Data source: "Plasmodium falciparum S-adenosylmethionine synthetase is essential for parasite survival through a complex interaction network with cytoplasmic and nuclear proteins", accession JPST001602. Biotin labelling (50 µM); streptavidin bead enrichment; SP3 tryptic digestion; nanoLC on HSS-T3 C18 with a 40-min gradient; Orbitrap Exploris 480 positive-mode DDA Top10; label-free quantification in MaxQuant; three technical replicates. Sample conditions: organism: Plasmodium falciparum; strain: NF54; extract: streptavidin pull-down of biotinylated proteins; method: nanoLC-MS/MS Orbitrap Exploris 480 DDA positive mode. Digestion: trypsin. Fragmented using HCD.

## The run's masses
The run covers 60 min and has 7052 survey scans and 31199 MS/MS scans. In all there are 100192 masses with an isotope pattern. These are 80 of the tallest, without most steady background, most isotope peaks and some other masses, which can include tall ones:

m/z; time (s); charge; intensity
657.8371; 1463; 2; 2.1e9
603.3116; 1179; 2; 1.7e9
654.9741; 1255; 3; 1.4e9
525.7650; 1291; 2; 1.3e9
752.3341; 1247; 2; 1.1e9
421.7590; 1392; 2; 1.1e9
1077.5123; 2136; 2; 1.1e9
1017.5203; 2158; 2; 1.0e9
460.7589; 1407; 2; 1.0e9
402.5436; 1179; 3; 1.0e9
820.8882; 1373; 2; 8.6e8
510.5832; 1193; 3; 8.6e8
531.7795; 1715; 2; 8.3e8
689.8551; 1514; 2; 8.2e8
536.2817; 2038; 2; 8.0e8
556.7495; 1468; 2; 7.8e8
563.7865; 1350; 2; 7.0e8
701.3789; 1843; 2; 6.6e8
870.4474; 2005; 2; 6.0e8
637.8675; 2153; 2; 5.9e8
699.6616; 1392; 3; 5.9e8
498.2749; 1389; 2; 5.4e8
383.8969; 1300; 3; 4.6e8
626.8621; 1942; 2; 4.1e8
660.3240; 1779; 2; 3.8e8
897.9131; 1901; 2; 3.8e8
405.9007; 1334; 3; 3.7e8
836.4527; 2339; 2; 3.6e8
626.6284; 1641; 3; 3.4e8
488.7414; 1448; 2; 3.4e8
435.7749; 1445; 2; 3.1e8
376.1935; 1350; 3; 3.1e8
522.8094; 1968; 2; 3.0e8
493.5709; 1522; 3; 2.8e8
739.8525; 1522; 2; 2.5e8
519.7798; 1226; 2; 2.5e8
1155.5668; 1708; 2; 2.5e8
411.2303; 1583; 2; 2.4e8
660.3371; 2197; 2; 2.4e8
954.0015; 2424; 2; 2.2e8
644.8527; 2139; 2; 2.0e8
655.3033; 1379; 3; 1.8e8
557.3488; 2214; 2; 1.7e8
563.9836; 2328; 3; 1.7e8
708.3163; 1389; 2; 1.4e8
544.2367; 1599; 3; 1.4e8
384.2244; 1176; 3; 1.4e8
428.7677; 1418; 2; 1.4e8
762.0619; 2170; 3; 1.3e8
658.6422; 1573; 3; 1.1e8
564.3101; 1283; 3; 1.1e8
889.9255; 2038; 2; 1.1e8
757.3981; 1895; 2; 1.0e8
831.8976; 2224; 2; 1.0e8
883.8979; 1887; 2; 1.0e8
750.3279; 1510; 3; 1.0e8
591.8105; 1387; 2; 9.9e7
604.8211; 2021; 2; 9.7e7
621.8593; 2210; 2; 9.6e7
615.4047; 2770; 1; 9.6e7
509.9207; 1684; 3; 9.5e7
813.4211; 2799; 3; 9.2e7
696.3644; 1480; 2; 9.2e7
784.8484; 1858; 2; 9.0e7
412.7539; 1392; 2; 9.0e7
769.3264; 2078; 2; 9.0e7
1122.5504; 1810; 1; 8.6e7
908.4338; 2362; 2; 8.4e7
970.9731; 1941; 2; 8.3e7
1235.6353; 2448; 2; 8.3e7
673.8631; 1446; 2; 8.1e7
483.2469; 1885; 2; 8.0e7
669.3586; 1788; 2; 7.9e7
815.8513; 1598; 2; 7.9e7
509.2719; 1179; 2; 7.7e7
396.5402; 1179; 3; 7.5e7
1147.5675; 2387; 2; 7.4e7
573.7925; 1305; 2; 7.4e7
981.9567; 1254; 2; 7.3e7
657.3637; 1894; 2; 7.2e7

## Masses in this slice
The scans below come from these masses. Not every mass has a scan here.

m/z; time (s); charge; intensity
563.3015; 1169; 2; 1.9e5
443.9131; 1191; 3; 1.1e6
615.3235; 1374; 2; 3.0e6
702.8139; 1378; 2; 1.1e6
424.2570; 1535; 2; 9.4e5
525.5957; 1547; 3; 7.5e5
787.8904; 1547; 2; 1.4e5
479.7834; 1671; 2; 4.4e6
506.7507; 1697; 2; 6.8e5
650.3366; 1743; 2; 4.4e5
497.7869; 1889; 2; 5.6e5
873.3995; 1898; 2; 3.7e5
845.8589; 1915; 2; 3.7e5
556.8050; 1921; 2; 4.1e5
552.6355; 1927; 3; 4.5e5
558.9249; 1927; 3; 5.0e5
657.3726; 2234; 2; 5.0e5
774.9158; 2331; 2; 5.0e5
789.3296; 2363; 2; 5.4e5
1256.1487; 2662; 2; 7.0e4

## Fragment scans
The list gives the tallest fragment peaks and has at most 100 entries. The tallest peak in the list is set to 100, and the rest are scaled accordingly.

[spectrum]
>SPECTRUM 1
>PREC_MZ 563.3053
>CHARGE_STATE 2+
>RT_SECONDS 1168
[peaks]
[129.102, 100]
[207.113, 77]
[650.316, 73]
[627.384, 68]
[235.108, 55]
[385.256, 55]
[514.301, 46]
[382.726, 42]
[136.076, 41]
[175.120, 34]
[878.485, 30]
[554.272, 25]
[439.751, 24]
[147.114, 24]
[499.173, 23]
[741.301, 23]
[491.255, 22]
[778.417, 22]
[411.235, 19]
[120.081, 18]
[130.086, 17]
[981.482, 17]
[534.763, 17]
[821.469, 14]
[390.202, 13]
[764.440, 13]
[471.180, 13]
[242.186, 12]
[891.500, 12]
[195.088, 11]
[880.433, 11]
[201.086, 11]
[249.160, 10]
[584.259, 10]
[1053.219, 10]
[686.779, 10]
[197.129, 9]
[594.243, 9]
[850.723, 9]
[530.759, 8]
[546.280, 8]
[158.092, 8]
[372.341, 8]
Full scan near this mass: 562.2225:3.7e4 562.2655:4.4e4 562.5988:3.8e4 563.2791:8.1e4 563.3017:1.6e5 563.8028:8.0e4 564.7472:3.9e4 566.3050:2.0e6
Peptide call: SFIKPYNEK
Confidence: moderate
Other contenders: nothing close
Peak annotations:
imm F: 120.081
y1-H2O: 129.102
y1-NH3: 130.086
imm Y: 136.076
y1: 147.114
a2: 207.113
b2: 235.108
y3: 390.202
y5: 650.316
y6: 778.417
y7: 891.500

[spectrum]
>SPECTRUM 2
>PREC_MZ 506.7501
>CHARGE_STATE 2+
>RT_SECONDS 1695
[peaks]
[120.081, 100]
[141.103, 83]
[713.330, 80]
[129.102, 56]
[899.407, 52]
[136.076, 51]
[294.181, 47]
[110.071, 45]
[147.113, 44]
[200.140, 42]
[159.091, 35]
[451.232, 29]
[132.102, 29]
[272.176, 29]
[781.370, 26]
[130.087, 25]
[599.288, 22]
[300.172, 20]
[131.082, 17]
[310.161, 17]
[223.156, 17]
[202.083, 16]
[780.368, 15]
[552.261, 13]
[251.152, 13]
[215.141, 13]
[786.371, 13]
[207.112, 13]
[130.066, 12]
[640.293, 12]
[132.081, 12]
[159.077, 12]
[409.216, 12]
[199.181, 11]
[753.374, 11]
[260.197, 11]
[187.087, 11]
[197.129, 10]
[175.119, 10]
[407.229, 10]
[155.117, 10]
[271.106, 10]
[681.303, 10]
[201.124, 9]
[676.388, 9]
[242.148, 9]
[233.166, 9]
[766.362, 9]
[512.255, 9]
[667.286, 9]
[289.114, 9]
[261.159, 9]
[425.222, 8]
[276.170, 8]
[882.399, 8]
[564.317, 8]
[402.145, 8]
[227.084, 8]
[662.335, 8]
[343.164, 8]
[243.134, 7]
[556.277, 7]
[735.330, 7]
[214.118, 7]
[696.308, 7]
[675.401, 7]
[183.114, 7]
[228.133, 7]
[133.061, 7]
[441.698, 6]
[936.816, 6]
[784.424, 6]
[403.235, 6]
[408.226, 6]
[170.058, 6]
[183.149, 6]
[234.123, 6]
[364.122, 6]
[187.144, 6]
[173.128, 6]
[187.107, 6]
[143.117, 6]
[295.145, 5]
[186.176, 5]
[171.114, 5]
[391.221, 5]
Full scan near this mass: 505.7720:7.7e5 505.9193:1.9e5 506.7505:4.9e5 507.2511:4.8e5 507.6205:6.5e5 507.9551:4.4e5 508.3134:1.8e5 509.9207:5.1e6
Peptide call: IWNSSMFK
Confidence: very high
Other contenders: nothing close
Peak annotations:
imm F: 120.081
y1-H2O: 129.102
y1-NH3: 130.087
y1: 147.113
imm W: 159.091
int. NSS-H2O: 271.106
a2: 272.176
y2-H2O: 276.170
int. NSS: 289.114
y2: 294.181
b2: 300.172
y3: 425.222
y7-NH3(2+): 441.698
y4: 512.255
y5: 599.288
y6-NH3: 696.308
y6: 713.330
y7: 899.407

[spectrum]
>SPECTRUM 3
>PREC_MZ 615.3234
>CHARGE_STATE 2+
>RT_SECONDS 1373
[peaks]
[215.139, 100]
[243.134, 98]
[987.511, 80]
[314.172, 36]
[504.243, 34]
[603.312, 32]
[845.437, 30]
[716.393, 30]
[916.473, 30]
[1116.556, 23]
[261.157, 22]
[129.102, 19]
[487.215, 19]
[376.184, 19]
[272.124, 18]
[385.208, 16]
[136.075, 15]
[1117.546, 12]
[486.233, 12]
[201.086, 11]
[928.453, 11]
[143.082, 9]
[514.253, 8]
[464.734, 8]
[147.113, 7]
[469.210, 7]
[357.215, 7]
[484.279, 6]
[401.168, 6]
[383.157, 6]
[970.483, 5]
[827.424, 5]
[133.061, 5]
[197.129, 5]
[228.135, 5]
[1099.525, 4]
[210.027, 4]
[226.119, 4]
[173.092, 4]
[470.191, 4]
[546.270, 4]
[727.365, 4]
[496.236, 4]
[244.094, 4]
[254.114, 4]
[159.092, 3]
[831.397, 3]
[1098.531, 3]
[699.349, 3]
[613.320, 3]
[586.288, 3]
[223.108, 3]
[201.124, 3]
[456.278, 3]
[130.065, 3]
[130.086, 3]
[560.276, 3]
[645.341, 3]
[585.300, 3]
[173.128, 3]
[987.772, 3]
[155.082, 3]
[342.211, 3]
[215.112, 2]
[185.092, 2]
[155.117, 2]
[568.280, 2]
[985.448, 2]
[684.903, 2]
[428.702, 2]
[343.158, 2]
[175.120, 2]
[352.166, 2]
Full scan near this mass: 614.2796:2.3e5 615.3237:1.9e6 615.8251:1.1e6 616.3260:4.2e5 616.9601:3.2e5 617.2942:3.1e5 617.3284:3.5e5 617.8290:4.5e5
Peptide call: IEAAELVQDNK
Confidence: very high
Other contenders: nothing close
Peak annotations:
y1-H2O: 129.102
y1-NH3: 130.086
int. AA: 143.082
y1: 147.113
int. EA-CO: 173.092
int. EA: 201.086
a2: 215.139
int. VQ: 228.135
b2: 243.134
int. QD: 244.094
int. EAA-H2O: 254.114
y2: 261.157
int. EAA: 272.124
b3: 314.172
a4: 357.215
y3: 376.184
b4: 385.208
int. EAAE: 401.168
y4-H2O: 486.233
y4-NH3: 487.215
b5-H2O: 496.236
y4: 504.243
b5: 514.253
y5-H2O: 585.300
y5-NH3: 586.288
y5: 603.312
y6: 716.393
y7-H2O: 827.424
y7: 845.437
y8: 916.473
y9-NH3: 970.483
y9: 987.511
y10-NH3: 1099.525
y10: 1116.556

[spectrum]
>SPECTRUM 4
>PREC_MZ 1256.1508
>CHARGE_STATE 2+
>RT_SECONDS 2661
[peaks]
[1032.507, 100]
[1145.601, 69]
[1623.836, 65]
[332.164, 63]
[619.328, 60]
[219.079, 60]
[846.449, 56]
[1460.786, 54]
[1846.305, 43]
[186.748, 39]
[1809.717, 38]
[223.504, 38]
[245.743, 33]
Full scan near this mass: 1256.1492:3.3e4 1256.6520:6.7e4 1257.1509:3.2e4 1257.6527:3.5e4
Peptide call: SMIITDNLYTTIIGENINMNLK
Confidence: high
Other contenders: nothing close
Peak annotations:
b2: 219.079
b3: 332.164
y5: 619.328
y7: 846.449
y9: 1032.507
y10: 1145.601
y13: 1460.786
y14: 1623.836

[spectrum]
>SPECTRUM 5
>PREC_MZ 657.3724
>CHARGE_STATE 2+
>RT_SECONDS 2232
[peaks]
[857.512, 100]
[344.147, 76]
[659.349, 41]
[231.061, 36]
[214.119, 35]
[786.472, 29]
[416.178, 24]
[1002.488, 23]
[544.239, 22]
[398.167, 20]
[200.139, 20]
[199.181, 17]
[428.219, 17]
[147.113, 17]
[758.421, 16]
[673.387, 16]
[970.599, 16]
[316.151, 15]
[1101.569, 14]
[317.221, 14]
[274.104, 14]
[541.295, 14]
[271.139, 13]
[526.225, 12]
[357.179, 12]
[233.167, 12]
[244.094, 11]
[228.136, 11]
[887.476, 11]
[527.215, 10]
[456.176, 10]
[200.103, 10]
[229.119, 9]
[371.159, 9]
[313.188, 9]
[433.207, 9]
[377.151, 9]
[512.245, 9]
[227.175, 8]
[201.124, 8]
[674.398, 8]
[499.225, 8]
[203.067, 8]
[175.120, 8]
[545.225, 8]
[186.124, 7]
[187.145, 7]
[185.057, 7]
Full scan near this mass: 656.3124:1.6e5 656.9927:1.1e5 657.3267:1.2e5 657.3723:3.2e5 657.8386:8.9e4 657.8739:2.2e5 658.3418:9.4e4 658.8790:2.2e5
Peptide call: DDLIAIENIVAK
Confidence: very high
Other contenders: nothing close
Peak annotations:
y1: 147.113
y2-H2O: 200.139
y2-NH3: 201.124
a2: 203.067
b2: 231.061
a3: 316.151
y3: 317.221
b3: 344.147
int. IEN: 357.179
y6: 673.387
y7: 786.472
y8: 857.512
y9: 970.599

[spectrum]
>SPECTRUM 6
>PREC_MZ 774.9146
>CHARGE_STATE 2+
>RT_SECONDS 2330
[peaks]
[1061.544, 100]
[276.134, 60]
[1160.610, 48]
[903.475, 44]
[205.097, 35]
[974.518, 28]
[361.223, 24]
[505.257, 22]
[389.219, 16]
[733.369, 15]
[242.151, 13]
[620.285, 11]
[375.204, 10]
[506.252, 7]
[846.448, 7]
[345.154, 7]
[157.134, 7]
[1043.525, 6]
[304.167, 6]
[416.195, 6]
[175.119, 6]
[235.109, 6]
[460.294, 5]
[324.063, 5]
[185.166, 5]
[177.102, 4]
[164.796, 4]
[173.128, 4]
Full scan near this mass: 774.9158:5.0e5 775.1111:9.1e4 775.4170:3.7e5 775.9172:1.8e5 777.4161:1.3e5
Peptide call: FGAIVSAGLLDIC(cam)GR
Confidence: very high
Other contenders: nothing close
Peak annotations:
y1: 175.119
a2: 177.102
b2: 205.097
int. GAI: 242.151
b3: 276.134
a4: 361.223
b4: 389.219
y4: 505.257
y5: 620.285
y6: 733.369
y7: 846.448
y8: 903.475
y9: 974.518
y10-H2O: 1043.525
y10: 1061.544
y11: 1160.610

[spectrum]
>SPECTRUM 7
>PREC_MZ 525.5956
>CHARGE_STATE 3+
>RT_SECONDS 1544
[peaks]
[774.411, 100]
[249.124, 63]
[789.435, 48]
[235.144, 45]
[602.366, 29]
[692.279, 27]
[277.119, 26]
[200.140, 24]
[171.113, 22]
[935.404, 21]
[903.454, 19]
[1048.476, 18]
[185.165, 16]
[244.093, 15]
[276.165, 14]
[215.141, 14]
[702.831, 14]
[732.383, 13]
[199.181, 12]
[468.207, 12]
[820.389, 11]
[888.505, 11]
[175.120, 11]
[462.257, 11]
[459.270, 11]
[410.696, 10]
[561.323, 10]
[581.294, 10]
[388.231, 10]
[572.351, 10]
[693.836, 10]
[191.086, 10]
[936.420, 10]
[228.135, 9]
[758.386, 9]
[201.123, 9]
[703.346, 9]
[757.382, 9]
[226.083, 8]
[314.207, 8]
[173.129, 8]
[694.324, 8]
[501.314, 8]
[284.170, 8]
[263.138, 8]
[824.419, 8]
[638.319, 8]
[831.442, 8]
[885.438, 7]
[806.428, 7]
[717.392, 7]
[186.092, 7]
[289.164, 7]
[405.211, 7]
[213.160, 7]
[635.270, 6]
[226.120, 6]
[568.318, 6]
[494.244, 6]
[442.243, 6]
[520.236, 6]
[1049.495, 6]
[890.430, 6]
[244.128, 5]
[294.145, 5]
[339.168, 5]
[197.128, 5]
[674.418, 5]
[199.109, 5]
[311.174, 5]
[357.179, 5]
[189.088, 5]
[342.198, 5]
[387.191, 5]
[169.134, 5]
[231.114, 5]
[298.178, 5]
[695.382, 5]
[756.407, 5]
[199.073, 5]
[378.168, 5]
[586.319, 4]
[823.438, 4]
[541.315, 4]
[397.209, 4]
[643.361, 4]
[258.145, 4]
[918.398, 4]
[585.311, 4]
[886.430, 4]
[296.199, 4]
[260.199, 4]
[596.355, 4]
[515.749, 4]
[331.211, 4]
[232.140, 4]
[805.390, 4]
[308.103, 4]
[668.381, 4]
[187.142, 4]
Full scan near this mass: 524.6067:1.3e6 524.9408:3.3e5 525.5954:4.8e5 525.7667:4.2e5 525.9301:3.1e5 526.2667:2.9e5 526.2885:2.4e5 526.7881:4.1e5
Peptide call: GLENILDKGDDETR
Confidence: very high
Other contenders: nothing close
Peak annotations:
b2: 171.113
y1: 175.120
y2: 276.165
int. LEN-H2O: 339.168
int. LEN: 357.179
y3-H2O: 387.191
y3: 405.211
y7(2+): 410.696
b8(2+): 442.243
y8(2+): 468.207
y9-H2O(2+): 515.749
y4: 520.236
y10(2+): 581.294
y5: 635.270
y11(2+): 638.319
y6: 692.279
y12-H2O(2+): 693.836
y12-NH3(2+): 694.324
y12(2+): 702.831
y7: 820.389
y8-NH3: 918.398
y8: 935.404
y9: 1048.476
Probably mixed in: FEGDTLVNR (2+, m/z 525.77): b2 277.119, y2 289.164, y3 388.231, y4 501.314, y5 602.366, y6 717.392, y7 774.411, y8 903.454

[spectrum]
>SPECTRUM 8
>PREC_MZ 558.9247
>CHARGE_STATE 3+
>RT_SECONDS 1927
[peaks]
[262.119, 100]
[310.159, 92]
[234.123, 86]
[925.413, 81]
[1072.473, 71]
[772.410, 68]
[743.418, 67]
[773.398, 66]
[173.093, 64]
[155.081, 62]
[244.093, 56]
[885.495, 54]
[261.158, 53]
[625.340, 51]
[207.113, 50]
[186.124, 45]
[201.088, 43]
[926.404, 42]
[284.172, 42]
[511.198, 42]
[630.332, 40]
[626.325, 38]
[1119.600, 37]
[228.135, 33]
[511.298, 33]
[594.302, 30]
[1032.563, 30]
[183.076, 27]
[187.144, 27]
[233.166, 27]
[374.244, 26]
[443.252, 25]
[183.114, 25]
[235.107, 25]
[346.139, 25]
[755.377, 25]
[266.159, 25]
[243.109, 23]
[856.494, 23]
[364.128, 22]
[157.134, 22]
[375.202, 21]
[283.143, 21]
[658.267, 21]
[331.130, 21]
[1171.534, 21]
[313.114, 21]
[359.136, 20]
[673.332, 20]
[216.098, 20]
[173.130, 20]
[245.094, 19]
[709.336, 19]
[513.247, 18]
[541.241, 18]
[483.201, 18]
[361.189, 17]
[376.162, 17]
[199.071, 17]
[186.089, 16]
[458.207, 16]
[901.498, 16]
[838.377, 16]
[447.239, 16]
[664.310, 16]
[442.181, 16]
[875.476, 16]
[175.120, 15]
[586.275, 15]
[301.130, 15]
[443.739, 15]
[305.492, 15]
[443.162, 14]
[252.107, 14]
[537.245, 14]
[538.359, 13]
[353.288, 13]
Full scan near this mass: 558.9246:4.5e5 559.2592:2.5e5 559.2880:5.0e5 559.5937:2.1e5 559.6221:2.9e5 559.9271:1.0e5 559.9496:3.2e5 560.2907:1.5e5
Peptide call: GANFNVFSEDFYHK
Confidence: high
Other contenders: nothing close
Peak annotations:
b3: 243.109
y2-H2O: 266.159
y2: 284.172
y3: 447.239
y9(2+): 586.275
y4: 594.302
y5: 709.336
y6: 838.377
y7: 925.413
y8: 1072.473
y9: 1171.534
Probably mixed in: EALNESFLFNHLNK (3+, m/z 559.29): b2 201.088, y2 261.158, y4 511.298, y5 625.340, y6 772.410, y7 885.495, y8 1032.563, y9 1119.600

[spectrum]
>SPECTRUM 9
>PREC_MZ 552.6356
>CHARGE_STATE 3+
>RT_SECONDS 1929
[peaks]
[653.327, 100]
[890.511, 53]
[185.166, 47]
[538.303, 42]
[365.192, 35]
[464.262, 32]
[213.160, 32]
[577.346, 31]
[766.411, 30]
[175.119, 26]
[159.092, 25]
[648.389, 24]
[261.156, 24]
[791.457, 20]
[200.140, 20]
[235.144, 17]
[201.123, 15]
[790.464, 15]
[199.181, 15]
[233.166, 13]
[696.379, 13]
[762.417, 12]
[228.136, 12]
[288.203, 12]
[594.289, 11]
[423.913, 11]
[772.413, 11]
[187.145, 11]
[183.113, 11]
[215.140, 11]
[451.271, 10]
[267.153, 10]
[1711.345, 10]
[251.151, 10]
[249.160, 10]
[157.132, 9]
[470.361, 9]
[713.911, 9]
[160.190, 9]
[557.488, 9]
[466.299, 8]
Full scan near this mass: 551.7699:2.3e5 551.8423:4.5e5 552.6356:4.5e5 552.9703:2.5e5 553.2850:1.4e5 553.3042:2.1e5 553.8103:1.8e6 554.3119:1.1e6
Peptide call: NIHVIANQLDSYLR
Confidence: very high
Other contenders: nothing close
Peak annotations:
y1: 175.119
int. VI-CO: 185.166
a2: 200.140
int. VI: 213.160
b2: 228.136
int. IH: 251.151
y2: 288.203
b3: 365.192
y3: 451.271
b4: 464.262
y4: 538.303
b5: 577.346
b6: 648.389
y5: 653.327
b7: 762.417
y6: 766.411

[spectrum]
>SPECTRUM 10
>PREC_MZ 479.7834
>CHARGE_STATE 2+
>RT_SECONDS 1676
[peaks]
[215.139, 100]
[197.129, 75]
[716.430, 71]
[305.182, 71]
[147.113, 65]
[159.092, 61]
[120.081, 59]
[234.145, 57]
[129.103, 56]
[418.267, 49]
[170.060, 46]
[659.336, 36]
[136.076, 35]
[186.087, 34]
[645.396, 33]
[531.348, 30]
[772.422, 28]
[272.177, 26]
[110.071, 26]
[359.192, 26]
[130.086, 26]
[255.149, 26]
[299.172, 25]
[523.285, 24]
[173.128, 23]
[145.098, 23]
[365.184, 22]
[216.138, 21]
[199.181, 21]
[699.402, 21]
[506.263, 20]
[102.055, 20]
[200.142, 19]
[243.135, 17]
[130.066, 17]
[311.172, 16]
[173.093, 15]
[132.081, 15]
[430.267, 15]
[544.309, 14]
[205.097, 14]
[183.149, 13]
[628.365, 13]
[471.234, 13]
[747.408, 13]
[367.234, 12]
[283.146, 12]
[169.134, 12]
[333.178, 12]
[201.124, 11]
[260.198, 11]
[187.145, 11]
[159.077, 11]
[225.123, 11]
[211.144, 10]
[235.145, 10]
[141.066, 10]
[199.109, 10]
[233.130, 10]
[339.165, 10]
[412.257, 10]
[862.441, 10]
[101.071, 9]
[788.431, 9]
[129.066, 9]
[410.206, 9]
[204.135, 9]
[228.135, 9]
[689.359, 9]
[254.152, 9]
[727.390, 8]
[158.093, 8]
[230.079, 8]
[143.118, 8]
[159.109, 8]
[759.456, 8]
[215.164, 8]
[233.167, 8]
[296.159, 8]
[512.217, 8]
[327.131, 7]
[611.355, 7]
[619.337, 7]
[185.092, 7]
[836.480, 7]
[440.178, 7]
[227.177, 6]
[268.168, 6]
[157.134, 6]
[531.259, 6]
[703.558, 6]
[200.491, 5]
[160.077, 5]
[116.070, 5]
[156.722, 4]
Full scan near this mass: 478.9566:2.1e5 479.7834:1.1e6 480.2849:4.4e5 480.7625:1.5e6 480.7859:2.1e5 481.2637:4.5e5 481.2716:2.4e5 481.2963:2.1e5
Peptide call: ELANLLASK
Confidence: very high
Other contenders: nothing close
Peak annotations:
a1: 102.055
y1-H2O: 129.103
y1-NH3: 130.086
y1: 147.113
y4-NH3(2+): 201.124
a2: 215.139
y2-H2O: 216.138
b2-H2O: 225.123
y2: 234.145
b2: 243.135
b3-H2O: 296.159
int. LAN: 299.172
y3: 305.182
b4-H2O: 410.206
int. LANL: 412.257
y4: 418.267
b5-H2O: 523.285
y5: 531.348
y6-NH3: 628.365
y6: 645.396
y7-NH3: 699.402
y7: 716.430

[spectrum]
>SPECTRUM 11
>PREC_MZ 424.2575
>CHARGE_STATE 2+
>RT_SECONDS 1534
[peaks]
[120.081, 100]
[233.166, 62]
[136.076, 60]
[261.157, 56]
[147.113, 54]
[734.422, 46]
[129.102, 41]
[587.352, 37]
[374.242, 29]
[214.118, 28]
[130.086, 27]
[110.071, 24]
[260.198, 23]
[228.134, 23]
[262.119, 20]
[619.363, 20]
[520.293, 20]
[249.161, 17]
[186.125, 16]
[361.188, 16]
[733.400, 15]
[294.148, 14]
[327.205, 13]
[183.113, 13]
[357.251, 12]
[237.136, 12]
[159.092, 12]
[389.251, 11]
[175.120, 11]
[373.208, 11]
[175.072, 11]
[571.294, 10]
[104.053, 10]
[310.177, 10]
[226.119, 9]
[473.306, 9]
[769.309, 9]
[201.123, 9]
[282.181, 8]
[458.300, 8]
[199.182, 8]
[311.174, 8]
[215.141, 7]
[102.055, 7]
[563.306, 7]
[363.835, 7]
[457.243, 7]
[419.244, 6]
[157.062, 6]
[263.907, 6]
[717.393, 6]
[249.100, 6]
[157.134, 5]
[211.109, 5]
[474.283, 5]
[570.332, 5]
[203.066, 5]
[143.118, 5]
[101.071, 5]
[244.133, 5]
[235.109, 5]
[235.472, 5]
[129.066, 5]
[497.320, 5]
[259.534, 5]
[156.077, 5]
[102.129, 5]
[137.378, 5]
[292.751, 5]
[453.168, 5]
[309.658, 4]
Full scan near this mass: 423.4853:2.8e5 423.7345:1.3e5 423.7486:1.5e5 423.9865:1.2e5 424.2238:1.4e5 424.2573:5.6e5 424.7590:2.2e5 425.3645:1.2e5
Peptide call: IFNVINK
Confidence: high
Other contenders: nothing close
Peak annotations:
imm F: 120.081
y1-H2O: 129.102
y1-NH3: 130.086
y1: 147.113
a2: 233.166
y2-NH3: 244.133
b2: 261.157
int. NVI: 327.205
int. FNV: 361.188
y3: 374.242
b4-NH3: 457.243
y4: 473.306
b5-NH3: 570.332
b5: 587.352
y6-NH3: 717.393
y6: 734.422

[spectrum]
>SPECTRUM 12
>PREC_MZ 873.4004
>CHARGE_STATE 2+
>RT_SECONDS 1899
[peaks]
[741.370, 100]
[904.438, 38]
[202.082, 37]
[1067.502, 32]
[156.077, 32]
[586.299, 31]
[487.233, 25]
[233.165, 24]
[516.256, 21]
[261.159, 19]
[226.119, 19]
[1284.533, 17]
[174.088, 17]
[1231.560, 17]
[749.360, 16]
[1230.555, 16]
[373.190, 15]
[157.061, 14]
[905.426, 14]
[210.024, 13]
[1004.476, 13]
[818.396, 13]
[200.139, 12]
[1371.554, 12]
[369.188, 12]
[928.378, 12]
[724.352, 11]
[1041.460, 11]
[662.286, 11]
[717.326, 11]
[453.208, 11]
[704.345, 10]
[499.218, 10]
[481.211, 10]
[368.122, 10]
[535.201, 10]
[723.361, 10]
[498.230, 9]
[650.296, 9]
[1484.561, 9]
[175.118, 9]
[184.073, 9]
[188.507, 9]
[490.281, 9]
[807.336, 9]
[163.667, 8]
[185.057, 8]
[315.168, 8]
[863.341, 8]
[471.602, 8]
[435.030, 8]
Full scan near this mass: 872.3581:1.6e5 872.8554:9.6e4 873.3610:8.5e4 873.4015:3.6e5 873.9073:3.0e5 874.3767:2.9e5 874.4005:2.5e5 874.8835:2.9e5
Peptide call: NSGGSLYYYPQFNVH
Confidence: very high
Other contenders: nothing close
Peak annotations:
y1: 156.077
a2: 174.088
b2-H2O: 184.073
b2-NH3: 185.057
b2: 202.082
int. PQ: 226.119
int. GGSL: 315.168
y3: 369.188
int. PQF: 373.190
int. PQFN: 487.233
b6-H2O: 498.230
b6-NH3: 499.218
y4: 516.256
int. PQFNV: 586.299
b7-NH3: 662.286
y6-NH3: 724.352
y6: 741.370
y7: 904.438
y8: 1067.502
b11: 1230.555
b11 iso1: 1231.560

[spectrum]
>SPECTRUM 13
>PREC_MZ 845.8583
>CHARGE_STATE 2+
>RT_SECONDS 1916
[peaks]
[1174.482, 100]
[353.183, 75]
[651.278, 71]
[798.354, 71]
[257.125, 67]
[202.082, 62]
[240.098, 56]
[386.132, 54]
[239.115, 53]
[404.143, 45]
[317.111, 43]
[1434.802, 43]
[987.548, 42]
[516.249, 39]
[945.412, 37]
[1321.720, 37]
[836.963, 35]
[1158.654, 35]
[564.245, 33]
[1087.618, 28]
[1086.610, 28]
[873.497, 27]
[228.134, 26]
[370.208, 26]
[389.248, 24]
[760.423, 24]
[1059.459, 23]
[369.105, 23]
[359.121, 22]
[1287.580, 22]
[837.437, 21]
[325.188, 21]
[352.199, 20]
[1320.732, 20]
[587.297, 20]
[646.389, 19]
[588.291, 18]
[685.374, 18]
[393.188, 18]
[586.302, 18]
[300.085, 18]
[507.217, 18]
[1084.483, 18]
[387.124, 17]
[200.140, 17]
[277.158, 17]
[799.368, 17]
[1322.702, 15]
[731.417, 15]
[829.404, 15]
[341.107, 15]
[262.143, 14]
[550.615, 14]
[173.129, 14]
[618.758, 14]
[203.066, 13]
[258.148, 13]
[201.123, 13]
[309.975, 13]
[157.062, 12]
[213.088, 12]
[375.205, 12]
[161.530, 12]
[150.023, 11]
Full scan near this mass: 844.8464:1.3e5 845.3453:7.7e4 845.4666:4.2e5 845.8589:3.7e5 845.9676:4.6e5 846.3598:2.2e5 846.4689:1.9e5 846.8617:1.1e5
Peptide call: SNDSIDNFFSGNMDK
Confidence: very high
Other contenders: nothing close
Peak annotations:
b2: 202.082
y2: 262.143
b3-NH3: 300.085
b3: 317.111
b4-H2O: 386.132
y3: 393.188
b4: 404.143
y4: 507.217
y5: 564.245
y6: 651.278
y7: 798.354
y8: 945.412
y9: 1059.459
y10: 1174.482
y11: 1287.580

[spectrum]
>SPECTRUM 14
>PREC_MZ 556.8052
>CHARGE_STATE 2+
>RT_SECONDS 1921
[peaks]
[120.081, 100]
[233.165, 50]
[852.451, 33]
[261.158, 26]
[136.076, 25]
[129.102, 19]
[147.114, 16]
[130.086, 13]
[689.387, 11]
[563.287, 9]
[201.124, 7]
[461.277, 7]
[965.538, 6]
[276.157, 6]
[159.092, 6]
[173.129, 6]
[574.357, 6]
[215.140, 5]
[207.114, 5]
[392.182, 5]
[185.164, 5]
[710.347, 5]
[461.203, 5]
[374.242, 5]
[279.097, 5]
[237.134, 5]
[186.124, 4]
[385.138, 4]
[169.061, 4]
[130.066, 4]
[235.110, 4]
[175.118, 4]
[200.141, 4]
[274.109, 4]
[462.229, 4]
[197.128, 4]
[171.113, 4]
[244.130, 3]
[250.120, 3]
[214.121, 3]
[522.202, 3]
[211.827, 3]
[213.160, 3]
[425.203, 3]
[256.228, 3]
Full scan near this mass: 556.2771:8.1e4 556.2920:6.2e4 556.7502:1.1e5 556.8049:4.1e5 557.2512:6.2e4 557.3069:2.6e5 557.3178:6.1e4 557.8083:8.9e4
Peptide call: FLYDLSINK
Confidence: very high
Other contenders: nothing close
Peak annotations:
imm F: 120.081
y1-H2O: 129.102
y1-NH3: 130.086
imm Y: 136.076
y1: 147.114
int. LS-CO: 173.129
int. LS: 201.124
a2: 233.165
y2-NH3: 244.130
b2: 261.158
int. YD: 279.097
y3: 374.242
int. LYD: 392.182
y4: 461.277
y5: 574.357
y6: 689.387
b7: 852.451
y8: 965.538

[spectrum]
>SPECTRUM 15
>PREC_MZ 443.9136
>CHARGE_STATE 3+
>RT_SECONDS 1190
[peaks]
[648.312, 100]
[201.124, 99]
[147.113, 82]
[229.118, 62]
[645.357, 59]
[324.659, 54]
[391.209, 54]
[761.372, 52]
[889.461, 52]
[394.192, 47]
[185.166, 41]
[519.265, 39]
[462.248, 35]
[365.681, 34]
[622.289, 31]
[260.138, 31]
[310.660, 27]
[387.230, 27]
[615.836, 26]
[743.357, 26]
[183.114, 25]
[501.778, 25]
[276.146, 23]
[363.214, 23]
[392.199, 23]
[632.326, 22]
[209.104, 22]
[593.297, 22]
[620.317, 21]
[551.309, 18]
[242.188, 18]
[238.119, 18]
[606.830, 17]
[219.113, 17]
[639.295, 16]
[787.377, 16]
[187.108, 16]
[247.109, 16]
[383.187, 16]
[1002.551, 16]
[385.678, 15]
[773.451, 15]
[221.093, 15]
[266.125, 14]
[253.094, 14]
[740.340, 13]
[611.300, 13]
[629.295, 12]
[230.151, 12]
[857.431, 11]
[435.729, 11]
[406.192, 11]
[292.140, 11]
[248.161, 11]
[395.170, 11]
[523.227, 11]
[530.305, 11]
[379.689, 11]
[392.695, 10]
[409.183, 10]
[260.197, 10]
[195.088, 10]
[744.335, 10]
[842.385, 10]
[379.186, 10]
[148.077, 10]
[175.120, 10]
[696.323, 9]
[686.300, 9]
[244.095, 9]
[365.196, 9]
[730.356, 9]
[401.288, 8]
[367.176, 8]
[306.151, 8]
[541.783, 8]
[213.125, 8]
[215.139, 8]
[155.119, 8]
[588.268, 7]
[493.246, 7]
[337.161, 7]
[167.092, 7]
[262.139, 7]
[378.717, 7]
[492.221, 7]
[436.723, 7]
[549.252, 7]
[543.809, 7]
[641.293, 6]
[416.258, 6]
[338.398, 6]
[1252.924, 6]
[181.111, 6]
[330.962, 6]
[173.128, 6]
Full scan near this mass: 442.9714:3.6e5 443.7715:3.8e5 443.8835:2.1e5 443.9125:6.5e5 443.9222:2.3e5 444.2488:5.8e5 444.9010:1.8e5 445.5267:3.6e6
Peptide call: VEVIKEEENIK
Confidence: very high
Other contenders: nothing close
Peak annotations:
y1: 147.113
a2: 201.124
b2: 229.118
y2-H2O: 242.188
y2: 260.197
y7-NH3(2+): 436.723
y8(2+): 501.778
y9(2+): 551.309
y10-H2O(2+): 606.830
y10(2+): 615.836
y5: 632.326
y6-H2O: 743.357
y6-NH3: 744.335
y6: 761.372
y7: 889.461
y8: 1002.551

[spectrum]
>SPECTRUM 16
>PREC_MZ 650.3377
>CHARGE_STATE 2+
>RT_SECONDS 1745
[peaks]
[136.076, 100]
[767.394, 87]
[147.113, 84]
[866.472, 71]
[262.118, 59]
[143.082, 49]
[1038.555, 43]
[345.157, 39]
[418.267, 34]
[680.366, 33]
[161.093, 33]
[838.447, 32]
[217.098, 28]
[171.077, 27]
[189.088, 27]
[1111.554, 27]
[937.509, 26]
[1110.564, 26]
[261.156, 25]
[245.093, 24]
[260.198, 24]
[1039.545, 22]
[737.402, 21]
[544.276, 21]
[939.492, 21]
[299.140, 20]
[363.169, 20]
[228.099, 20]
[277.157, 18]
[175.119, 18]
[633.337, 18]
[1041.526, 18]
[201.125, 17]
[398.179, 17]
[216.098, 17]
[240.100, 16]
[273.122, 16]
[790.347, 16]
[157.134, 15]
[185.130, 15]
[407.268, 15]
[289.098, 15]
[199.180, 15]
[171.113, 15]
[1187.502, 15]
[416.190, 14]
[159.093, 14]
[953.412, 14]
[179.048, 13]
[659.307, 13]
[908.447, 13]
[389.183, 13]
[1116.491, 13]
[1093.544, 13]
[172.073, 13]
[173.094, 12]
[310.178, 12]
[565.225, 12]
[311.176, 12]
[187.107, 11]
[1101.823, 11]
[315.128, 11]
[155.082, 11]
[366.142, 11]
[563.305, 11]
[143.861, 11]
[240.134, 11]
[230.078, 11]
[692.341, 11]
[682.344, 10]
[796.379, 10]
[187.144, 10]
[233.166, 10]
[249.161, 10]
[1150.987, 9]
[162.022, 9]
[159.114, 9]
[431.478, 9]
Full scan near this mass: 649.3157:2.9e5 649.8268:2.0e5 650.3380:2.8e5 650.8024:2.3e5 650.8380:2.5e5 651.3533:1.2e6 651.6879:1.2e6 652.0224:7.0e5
Peptide call: FNTAVSFDGTIK
Confidence: very high
Other contenders: nothing close
Peak annotations:
y1: 147.113
b2-NH3: 245.093
y2: 260.198
b2: 262.118
b3-H2O: 345.157
b3: 363.169
b4-H2O: 416.190
y4: 418.267
y6: 680.366
y7: 767.394
y8: 866.472
y9: 937.509
y10: 1038.555

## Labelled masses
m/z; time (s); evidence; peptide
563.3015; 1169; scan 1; SFIKPYNEK (uncertain)
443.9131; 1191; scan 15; VEVIKEEENIK
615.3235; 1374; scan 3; IEAAELVQDNK
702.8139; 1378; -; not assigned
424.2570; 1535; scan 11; IFNVINK
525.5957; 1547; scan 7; GLENILDKGDDETR
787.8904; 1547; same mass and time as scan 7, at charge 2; GLENILDKGDDETR
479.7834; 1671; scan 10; ELANLLASK
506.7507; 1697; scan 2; IWNSSMFK
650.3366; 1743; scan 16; FNTAVSFDGTIK
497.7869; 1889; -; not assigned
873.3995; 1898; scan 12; NSGGSLYYYPQFNVH
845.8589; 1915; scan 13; SNDSIDNFFSGNMDK
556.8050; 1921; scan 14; FLYDLSINK
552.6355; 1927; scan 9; NIHVIANQLDSYLR
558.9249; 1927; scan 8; GANFNVFSEDFYHK
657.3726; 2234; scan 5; DDLIAIENIVAK
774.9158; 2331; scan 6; FGAIVSAGLLDIC(cam)GR
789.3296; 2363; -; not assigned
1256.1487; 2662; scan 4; SMIITDNLYTTIIGENINMNLK